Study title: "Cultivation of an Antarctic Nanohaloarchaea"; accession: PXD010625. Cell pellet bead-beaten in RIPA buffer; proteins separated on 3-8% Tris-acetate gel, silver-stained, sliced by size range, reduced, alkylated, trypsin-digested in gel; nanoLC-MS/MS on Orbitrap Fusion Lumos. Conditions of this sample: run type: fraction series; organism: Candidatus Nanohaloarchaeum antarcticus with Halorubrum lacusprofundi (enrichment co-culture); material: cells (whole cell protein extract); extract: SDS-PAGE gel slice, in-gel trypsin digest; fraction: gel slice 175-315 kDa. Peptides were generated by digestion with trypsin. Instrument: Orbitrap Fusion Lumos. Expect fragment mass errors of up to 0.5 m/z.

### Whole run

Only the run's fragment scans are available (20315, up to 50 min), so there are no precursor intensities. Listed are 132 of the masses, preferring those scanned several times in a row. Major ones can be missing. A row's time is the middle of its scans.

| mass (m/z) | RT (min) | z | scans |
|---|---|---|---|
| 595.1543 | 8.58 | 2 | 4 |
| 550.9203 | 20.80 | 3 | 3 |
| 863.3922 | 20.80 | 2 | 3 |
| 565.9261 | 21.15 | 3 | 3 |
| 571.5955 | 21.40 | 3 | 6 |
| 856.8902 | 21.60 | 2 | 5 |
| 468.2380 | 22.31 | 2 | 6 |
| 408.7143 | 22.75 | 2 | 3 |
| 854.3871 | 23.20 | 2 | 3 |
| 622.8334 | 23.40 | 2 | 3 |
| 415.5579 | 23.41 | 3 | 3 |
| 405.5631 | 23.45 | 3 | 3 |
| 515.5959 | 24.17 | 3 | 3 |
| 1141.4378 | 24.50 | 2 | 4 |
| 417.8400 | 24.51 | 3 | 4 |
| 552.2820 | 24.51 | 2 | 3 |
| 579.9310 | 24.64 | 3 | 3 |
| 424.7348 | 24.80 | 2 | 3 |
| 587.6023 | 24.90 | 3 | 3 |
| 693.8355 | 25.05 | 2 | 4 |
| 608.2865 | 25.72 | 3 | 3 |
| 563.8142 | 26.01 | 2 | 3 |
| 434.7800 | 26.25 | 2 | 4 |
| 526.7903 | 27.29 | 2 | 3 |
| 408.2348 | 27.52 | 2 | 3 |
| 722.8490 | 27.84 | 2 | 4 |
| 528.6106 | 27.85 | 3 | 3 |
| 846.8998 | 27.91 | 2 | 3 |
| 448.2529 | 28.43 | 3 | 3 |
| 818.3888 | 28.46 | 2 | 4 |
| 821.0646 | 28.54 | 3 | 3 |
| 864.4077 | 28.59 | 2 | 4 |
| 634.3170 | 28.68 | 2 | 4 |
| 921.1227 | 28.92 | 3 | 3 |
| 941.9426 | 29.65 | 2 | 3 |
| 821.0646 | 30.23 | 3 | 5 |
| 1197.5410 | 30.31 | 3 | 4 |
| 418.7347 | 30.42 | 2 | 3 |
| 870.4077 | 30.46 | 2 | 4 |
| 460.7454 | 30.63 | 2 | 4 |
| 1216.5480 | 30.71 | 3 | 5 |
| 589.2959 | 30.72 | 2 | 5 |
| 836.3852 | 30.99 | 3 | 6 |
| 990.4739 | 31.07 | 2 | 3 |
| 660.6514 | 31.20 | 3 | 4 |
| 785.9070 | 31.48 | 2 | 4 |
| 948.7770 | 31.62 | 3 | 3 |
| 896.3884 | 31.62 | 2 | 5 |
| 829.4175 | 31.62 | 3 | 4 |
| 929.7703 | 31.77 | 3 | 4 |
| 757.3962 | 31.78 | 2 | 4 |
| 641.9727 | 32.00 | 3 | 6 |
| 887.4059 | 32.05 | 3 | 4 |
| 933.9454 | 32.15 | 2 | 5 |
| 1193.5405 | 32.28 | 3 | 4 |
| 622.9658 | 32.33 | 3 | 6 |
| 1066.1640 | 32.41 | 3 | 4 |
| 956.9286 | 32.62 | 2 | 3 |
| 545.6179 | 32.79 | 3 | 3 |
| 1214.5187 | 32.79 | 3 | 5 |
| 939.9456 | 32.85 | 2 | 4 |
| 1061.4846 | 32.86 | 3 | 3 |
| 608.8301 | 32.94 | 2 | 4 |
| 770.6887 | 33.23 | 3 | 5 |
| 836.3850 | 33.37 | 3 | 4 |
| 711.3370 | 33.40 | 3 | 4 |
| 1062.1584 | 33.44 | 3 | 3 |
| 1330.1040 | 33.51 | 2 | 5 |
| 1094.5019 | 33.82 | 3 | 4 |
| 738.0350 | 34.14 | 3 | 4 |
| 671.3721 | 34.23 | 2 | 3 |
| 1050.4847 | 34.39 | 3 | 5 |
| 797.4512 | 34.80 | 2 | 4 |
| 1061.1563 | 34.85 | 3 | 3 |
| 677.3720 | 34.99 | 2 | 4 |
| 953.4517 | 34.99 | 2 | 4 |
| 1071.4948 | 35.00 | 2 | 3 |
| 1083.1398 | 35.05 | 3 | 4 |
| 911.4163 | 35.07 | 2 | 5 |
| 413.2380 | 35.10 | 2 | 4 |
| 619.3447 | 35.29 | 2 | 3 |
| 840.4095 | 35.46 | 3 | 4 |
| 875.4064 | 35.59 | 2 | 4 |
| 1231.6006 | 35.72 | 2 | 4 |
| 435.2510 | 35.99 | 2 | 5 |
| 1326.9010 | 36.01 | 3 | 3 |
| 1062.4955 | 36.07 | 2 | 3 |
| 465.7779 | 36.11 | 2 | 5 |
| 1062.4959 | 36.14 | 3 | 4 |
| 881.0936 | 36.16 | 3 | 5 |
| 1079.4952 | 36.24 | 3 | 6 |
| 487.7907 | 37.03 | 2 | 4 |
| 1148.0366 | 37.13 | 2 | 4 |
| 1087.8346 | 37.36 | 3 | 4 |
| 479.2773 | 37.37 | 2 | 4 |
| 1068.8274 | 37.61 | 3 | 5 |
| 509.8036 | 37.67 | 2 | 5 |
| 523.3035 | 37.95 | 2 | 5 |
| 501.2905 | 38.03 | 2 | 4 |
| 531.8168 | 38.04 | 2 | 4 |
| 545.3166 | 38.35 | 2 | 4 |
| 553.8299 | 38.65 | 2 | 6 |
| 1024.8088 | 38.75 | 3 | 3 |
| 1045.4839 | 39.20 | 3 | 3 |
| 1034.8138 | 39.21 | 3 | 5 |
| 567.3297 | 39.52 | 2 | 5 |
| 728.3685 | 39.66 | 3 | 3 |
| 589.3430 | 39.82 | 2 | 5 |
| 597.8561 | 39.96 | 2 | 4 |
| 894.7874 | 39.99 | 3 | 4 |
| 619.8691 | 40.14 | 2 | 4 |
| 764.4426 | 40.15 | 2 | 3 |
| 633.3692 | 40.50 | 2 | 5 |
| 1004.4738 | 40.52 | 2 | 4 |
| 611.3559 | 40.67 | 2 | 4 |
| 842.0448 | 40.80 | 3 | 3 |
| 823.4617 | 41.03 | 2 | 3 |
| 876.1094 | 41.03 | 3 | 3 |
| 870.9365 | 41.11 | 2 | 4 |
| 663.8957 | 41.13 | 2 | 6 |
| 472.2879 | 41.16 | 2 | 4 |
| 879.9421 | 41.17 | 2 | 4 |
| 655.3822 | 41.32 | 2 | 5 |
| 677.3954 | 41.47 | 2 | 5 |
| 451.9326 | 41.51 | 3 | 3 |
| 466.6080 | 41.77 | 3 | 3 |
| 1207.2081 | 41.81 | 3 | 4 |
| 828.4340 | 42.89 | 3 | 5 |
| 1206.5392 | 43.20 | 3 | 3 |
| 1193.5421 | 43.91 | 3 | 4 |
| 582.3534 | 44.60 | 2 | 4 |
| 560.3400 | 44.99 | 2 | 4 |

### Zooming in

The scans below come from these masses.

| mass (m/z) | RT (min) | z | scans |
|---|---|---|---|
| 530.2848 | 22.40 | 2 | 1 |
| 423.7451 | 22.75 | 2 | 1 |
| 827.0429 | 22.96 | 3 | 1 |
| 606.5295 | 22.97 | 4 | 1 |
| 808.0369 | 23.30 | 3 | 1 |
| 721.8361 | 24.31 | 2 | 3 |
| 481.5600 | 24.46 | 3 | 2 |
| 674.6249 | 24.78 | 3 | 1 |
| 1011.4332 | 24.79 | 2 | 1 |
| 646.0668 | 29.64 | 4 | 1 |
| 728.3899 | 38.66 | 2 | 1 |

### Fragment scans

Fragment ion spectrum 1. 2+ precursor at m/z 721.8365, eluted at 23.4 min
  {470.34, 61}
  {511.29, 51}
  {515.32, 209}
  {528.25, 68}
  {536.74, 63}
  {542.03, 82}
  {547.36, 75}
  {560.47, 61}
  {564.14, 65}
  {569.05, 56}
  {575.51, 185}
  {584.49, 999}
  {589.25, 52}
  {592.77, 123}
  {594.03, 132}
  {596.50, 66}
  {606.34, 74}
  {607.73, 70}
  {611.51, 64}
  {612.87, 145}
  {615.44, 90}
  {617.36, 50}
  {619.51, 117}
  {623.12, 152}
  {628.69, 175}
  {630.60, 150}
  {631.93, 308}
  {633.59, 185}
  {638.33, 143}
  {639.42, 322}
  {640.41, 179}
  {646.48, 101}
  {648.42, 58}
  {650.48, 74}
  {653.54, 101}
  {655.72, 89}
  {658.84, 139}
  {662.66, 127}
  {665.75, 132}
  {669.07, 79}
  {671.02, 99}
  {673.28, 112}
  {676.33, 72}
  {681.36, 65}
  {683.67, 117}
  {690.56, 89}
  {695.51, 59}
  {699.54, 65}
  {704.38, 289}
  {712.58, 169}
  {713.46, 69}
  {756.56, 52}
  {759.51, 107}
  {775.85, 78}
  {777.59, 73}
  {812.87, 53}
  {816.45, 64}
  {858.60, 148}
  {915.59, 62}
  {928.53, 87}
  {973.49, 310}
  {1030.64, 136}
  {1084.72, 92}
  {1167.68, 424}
Peptide: FQH[+57.0215]DVEDGVSPR [0.40]; or FQHDVE[+57.0215]DGVSPR [0.25]; or FQHDVED[+57.0215]GVSPR [0.05]
What each peak is (first sequence):
m/z 515.32: y5
m/z 630.60: y6
m/z 759.51: y7
m/z 858.60: y8
m/z 973.49: y9
m/z 1167.68: y10
m/z 584.49: y10++
m/z 648.42: y11++
m/z 470.34: b3
m/z 928.53: b7
m/z 1084.72: b9
m/z 639.42: y11-H2O++

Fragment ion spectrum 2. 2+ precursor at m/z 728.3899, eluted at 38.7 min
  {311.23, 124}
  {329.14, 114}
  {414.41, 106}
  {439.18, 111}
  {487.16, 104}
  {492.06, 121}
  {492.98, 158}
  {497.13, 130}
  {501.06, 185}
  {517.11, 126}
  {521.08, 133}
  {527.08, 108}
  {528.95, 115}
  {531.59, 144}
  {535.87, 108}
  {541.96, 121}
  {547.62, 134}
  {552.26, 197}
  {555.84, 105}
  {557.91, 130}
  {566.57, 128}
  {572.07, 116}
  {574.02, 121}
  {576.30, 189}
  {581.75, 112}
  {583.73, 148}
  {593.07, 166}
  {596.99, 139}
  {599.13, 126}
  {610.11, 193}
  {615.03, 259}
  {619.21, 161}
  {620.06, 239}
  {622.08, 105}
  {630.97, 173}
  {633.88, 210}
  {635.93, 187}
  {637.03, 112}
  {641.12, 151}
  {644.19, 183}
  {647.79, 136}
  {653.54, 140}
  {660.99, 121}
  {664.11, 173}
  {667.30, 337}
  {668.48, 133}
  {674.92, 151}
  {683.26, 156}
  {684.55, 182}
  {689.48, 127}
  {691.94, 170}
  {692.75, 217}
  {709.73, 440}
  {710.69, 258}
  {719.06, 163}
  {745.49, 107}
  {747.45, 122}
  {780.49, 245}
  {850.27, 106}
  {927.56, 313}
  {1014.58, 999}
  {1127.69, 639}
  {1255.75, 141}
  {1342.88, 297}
Peptide: ISQLSFLDLYEK [0.85]; or ISQLSFIDLYEK [0.15]
What each peak is (first sequence):
m/z 439.18: y3
m/z 552.26: y4
m/z 667.30: y5
m/z 780.49: y6
m/z 927.56: y7
m/z 1014.58: y8
m/z 1127.69: y9
m/z 1255.75: y10
m/z 1342.88: y11
m/z 329.14: b3
m/z 311.23: b3-H2O
m/z 414.41: a4
m/z 668.48: y5 isotope

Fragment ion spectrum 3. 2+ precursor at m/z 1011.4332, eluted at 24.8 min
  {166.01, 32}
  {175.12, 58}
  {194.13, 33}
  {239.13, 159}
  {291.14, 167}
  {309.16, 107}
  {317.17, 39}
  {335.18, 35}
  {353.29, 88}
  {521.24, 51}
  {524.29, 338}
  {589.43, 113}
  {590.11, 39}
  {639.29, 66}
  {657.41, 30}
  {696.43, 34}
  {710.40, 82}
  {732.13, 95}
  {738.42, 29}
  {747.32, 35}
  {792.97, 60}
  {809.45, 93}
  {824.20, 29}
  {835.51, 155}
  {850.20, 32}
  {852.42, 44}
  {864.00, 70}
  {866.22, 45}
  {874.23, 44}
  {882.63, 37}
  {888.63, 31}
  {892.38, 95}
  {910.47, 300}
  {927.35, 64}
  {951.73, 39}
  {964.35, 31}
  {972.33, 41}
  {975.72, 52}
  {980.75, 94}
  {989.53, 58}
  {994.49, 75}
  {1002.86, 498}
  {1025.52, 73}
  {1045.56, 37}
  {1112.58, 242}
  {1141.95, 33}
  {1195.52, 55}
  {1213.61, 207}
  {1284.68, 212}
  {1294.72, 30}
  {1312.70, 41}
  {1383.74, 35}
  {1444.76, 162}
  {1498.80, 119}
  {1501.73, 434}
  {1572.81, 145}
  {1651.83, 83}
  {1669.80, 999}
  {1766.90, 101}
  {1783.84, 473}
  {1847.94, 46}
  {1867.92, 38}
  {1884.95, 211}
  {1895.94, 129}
Peptide: HTNPAGC[+57.0215]ATSDTVADAYDR [0.99]
What each peak is:
m/z 175.12: y1
m/z 524.29: y4
m/z 639.29: y5
m/z 710.40: y6
m/z 1025.52: y9
m/z 1284.68: y12
m/z 1444.76: y13
m/z 1501.73: y14
m/z 1572.81: y15
m/z 1669.80: y16
m/z 835.51: y16++
m/z 1783.84: y17
m/z 1884.95: y18
m/z 239.13: b2
m/z 353.29: b3
m/z 521.24: b5
m/z 738.42: b7
m/z 1312.70: b13
m/z 1383.74: b14
m/z 1498.80: b15
m/z 1847.94: b18
m/z 1651.83: y16-H2O
m/z 1766.90: y17-NH3
m/z 1867.92: y18-NH3
m/z 335.18: b3-H2O
m/z 1294.72: b13-H2O
m/z 809.45: b8 or y7
m/z 892.38: b9-H2O or y17++
m/z 910.47: b9 or y8
m/z 1112.58: y10 or b11
m/z 1213.61: y11 or b12
m/z 1002.86: precursor-H2O++

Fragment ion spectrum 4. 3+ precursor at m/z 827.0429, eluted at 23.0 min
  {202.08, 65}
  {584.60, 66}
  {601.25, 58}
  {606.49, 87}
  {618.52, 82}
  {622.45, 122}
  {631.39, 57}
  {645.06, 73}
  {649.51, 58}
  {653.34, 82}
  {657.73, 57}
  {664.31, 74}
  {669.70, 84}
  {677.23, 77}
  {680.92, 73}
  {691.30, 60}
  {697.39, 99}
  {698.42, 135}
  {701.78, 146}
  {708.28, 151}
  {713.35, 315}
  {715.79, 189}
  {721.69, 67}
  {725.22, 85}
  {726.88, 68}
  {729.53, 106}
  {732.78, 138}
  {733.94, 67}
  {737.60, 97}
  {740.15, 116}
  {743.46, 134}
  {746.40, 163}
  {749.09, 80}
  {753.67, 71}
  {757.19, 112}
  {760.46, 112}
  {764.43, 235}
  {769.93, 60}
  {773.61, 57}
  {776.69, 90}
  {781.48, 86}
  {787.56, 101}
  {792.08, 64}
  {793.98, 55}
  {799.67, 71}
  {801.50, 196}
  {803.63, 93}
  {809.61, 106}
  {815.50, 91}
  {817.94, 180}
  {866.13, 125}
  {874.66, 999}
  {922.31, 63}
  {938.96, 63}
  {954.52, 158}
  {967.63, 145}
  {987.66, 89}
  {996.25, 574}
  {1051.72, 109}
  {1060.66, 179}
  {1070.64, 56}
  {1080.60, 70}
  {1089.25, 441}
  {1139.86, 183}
Peptide: SNTGEGGEPPERFGTE[+57.0215]KEC[+57.0215]NVK [0.40]; or SNTGEGGEPPE[+57.0215]RFGTEKEC[+57.0215]NVK [0.20]; or SNTGEGGEPPERFGTEK[+57.0215]EC[+57.0215]NVK [0.10]
What each peak is (first sequence):
m/z 713.35: y11++
m/z 874.66: y14++
m/z 938.96: y15++
m/z 967.63: y16++
m/z 996.25: y17++
m/z 1089.25: y19++
m/z 1139.86: y20++
m/z 202.08: b2
m/z 606.49: b12++
m/z 708.28: b14++
m/z 631.39: y5-H2O
m/z 760.46: y6-NH3 or y20+++
m/z 1051.72: b19-H2O++ or y18-H2O++
m/z 1060.66: y18++ or b19++

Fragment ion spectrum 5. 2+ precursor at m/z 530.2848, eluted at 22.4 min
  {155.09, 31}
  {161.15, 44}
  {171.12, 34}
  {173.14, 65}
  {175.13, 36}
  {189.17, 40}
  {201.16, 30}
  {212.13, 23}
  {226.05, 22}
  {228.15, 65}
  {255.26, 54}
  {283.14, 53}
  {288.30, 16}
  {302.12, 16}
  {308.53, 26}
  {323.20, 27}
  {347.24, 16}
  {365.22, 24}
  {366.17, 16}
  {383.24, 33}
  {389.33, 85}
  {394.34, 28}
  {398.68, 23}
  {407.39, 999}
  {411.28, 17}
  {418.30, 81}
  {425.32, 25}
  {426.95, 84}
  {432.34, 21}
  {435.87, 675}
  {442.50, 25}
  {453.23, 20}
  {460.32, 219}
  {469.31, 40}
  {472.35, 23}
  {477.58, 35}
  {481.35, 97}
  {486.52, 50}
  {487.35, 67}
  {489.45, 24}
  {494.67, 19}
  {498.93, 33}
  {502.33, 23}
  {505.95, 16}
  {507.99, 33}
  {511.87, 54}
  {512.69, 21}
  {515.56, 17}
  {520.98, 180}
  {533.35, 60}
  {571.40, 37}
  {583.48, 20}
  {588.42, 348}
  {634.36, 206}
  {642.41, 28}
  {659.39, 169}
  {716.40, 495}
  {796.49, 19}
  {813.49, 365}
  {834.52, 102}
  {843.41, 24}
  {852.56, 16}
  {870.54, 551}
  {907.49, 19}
Peptide: STGPGAQATIR with an M+1 precursor [0.99]
What each peak is:
m/z 175.13: y1
m/z 288.30: y2
m/z 389.33: y3
m/z 460.32: y4
m/z 588.42: y5
m/z 659.39: y6
m/z 716.40: y7
m/z 813.49: y8
m/z 407.39: y8++
m/z 870.54: y9
m/z 435.87: y9++
m/z 189.17: b2
m/z 426.95: y9-H2O++
m/z 171.12: b2-H2O
m/z 228.15: b3-H2O
m/z 453.23: b6-H2O
m/z 161.15: a2
m/z 520.98: precursor-H2O++

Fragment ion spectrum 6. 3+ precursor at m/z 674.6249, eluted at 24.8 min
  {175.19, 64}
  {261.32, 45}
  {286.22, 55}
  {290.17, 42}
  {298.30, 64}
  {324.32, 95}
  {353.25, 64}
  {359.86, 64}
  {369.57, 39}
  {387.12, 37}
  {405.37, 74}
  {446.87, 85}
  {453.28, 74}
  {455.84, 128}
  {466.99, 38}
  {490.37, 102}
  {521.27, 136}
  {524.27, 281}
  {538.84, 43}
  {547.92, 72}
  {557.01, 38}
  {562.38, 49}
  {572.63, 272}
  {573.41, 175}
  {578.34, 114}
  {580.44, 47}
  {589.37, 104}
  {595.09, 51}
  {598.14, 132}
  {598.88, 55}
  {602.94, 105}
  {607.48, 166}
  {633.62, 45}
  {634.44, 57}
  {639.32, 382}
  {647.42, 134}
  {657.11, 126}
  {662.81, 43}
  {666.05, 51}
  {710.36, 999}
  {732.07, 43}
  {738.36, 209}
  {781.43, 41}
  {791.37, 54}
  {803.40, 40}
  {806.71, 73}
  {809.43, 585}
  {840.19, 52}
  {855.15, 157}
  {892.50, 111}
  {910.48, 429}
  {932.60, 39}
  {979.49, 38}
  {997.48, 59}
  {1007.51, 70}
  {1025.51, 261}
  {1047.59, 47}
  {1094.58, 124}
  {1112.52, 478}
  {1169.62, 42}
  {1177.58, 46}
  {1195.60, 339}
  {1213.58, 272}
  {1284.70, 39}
The same neutral mass as scan 3, in a different charge state and at about the same time. Shared peaks include that scan's b5, b7, y1, y4, y5, y6, y9 and y12.
Peptide: HTNPAGC[+57.0215]ATSDTVADAYDR [0.99]
What each peak is:
m/z 175.19: y1
m/z 290.17: y2
m/z 453.28: y3
m/z 524.27: y4
m/z 639.32: y5
m/z 710.36: y6
m/z 1025.51: y9
m/z 1284.70: y12
m/z 353.25: b3
m/z 521.27: b5
m/z 261.32: b5++
m/z 578.34: b6
m/z 738.36: b7
m/z 997.48: b10
m/z 657.11: b13++
m/z 1007.51: y9-H2O
m/z 446.87: b9-H2O++
m/z 979.49: b10-H2O
m/z 490.37: b10-H2O++
m/z 781.43: a8
m/z 455.84: b9++ or y8++
m/z 607.48: y11++ or b12++
m/z 809.43: y7 or b8
m/z 892.50: y17++ or y8-H2O
m/z 910.48: y8 or b9
m/z 1112.52: y10 or b11
m/z 1195.60: b12-H2O or y11-H2O
m/z 1213.58: y11 or b12

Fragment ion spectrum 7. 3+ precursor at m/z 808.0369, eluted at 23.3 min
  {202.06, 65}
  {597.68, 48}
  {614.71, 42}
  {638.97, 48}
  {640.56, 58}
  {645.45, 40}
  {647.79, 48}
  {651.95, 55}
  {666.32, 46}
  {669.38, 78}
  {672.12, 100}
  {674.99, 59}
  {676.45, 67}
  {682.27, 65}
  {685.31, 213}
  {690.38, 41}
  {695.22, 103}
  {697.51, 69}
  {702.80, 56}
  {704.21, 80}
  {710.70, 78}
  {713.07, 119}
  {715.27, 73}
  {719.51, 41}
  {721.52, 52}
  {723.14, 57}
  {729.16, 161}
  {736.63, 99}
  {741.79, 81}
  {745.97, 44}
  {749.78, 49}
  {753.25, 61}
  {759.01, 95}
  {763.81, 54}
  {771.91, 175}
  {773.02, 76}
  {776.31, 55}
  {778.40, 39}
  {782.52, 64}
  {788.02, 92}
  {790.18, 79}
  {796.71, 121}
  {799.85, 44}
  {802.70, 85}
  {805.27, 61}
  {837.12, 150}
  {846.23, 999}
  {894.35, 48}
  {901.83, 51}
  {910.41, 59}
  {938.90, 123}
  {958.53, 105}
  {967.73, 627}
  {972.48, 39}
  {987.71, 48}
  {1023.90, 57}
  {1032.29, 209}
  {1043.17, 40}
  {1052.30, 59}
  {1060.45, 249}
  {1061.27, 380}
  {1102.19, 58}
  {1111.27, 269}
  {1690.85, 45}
Peptide: SNTGEGGEPPERFGTEKEC[+57.0215]NVK [0.90]
What each peak is:
m/z 1690.85: y14
m/z 846.23: y14++
m/z 910.41: y15++
m/z 938.90: y16++
m/z 967.73: y17++
m/z 645.45: y17+++
m/z 1060.45: y19++
m/z 1111.27: y20++
m/z 202.06: b2
m/z 759.01: b15++
m/z 837.12: y14-H2O++
m/z 958.53: y17-H2O++
m/z 1102.19: y20-H2O++
m/z 715.27: b8-NH3
m/z 704.21: a8
m/z 1032.29: y18++ or b19++

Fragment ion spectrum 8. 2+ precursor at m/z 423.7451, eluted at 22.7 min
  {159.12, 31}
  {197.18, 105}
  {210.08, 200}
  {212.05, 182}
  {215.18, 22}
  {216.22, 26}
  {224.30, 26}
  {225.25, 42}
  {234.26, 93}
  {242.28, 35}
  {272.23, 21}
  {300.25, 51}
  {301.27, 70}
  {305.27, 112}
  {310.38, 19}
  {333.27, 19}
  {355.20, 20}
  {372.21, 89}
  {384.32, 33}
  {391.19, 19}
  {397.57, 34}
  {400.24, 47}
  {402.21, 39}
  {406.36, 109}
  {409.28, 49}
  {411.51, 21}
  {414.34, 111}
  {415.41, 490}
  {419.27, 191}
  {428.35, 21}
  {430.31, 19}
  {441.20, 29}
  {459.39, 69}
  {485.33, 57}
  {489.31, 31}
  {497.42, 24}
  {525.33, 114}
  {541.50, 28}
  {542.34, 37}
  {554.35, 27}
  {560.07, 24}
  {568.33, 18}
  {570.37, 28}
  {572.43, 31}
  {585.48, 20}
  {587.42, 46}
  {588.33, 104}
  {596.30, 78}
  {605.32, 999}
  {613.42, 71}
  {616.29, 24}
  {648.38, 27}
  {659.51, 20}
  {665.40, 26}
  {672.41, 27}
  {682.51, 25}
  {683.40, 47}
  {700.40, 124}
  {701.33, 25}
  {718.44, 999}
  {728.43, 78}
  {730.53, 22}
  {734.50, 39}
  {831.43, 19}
Peptide: KLWNASK [0.85]; or KIWNASK [0.10]
What each peak is (first sequence):
m/z 234.26: y2
m/z 305.27: y3
m/z 419.27: y4
m/z 210.08: y4++
m/z 605.32: y5
m/z 718.44: y6
m/z 242.28: b2
m/z 428.35: b3
m/z 542.34: b4
m/z 613.42: b5
m/z 700.40: b6
m/z 216.22: y2-H2O
m/z 402.21: y4-NH3
m/z 587.42: y5-H2O
m/z 588.33: y5-NH3
m/z 224.30: b2-H2O
m/z 225.25: b2-NH3
m/z 525.33: b4-NH3
m/z 596.30: b5-NH3
m/z 683.40: b6-NH3
m/z 400.24: a3
m/z 672.41: a6
m/z 159.12: W immonium

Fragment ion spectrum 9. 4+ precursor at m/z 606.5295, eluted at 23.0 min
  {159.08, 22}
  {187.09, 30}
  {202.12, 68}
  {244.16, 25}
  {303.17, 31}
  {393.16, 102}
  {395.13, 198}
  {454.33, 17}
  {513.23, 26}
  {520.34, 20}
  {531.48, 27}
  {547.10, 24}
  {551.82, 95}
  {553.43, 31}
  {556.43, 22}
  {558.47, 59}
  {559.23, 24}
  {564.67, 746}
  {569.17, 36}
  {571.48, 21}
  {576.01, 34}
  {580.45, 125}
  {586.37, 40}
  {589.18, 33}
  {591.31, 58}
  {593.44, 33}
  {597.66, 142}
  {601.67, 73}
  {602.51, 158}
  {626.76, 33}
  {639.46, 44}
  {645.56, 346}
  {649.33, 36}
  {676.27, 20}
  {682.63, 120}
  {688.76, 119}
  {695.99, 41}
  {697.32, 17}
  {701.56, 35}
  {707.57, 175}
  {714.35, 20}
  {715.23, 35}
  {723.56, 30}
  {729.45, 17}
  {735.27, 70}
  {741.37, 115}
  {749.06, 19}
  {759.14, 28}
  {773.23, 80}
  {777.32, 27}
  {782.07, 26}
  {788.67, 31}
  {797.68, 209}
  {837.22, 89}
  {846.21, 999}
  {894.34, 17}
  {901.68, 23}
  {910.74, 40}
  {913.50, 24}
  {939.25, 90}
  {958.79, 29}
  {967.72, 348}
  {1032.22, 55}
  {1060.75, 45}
Peptide: SNTGEGGEPPERFGTEKEC[+57.0215]NVK with an M+1 precursor [0.99]
What each peak is:
m/z 520.34: y4
m/z 649.33: y5
m/z 777.32: y6
m/z 797.68: y13++
m/z 846.21: y14++
m/z 564.67: y14+++
m/z 939.25: y16++
m/z 967.72: y17++
m/z 645.56: y17+++
m/z 1060.75: y19++
m/z 707.57: y19+++
m/z 741.37: y20+++
m/z 202.12: b2
m/z 303.17: b3
m/z 714.35: b8-H2O
m/z 715.23: b8-NH3
m/z 688.76: y18+++ or b19+++
m/z 837.22: y14-H2O++ or y14-NH3++

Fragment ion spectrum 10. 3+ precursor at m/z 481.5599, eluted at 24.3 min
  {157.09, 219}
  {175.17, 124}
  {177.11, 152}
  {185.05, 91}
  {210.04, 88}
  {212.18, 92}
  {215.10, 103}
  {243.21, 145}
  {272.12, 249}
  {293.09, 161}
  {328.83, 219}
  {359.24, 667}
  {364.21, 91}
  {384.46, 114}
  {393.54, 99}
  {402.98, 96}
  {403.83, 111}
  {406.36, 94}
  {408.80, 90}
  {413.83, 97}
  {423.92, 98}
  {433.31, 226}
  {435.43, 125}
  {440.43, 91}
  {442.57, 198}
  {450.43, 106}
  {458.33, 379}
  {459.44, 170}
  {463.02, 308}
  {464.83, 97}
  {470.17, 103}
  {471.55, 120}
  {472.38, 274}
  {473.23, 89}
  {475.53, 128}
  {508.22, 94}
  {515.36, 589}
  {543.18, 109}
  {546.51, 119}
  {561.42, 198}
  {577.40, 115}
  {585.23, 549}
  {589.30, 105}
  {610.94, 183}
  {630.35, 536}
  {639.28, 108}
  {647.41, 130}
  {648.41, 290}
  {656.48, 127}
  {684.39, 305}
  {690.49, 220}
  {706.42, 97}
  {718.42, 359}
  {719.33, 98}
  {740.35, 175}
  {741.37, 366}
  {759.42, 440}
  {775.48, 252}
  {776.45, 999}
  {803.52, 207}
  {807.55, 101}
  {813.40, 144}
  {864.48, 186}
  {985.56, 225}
Peptide: FQH[+57.0215]DVEDGVSPR [0.45]; or [+57.0215]-FQHDVEDGVSPR [0.25]; or FQHD[+57.0215]VEDGVSPR [0.05]
What each peak is (first sequence):
m/z 175.17: y1
m/z 272.12: y2
m/z 359.24: y3
m/z 458.33: y4
m/z 515.36: y5
m/z 630.35: y6
m/z 759.42: y7
m/z 648.41: y11++
m/z 470.17: b3
m/z 585.23: b4
m/z 684.39: b5
m/z 813.40: b6
m/z 464.83: b7++
m/z 577.40: b10-H2O++

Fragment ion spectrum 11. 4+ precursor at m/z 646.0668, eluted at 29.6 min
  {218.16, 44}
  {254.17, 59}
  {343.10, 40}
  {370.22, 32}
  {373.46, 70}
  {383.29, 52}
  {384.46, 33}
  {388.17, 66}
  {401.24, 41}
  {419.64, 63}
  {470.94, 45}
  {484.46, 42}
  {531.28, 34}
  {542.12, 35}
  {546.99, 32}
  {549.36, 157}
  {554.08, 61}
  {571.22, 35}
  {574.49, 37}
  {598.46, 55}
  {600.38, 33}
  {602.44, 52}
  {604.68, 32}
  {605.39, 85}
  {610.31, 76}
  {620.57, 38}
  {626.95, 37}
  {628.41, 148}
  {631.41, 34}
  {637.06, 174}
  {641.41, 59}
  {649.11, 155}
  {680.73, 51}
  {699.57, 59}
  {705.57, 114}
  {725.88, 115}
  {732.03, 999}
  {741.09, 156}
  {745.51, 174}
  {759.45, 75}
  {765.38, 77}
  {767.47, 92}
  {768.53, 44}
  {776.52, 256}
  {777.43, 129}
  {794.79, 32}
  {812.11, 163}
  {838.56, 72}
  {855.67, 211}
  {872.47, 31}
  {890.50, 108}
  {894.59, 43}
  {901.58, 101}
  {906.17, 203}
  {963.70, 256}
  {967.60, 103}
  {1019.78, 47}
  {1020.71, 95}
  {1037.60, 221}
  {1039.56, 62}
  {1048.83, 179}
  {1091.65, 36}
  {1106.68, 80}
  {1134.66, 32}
Peptide: GDNTPGLDTSAAALGHERPDVPAYR with an M+1 precursor [0.99]
What each peak is:
m/z 605.39: y5
m/z 649.11: y11++
m/z 705.57: y12++
m/z 741.09: y13++
m/z 776.52: y14++
m/z 812.11: y15++
m/z 855.67: y16++
m/z 906.17: y17++
m/z 963.70: y18++
m/z 1048.83: y20++
m/z 388.17: b4
m/z 767.47: y14-H2O++
m/z 370.22: b4-H2O
m/z 732.03: y21+++ or y13-H2O++

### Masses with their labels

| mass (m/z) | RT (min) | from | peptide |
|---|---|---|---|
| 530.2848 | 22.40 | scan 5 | STGPGAQATIR with an M+1 precursor |
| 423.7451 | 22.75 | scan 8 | KLWNASK |
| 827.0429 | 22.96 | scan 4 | SNTGEGGEPPERFGTE[+57.0215]KEC[+57.0215]NVK (only a guess) |
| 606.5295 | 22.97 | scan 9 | SNTGEGGEPPERFGTEKEC[+57.0215]NVK with an M+1 precursor |
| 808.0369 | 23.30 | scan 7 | SNTGEGGEPPERFGTEKEC[+57.0215]NVK |
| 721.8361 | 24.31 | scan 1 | FQH[+57.0215]DVEDGVSPR (only a guess) |
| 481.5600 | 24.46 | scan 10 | FQH[+57.0215]DVEDGVSPR (only a guess) |
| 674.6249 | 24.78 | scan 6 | HTNPAGC[+57.0215]ATSDTVADAYDR |
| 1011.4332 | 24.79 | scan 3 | HTNPAGC[+57.0215]ATSDTVADAYDR |
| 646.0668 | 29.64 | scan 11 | GDNTPGLDTSAAALGHERPDVPAYR with an M+1 precursor |
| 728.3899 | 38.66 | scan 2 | ISQLSFLDLYEK |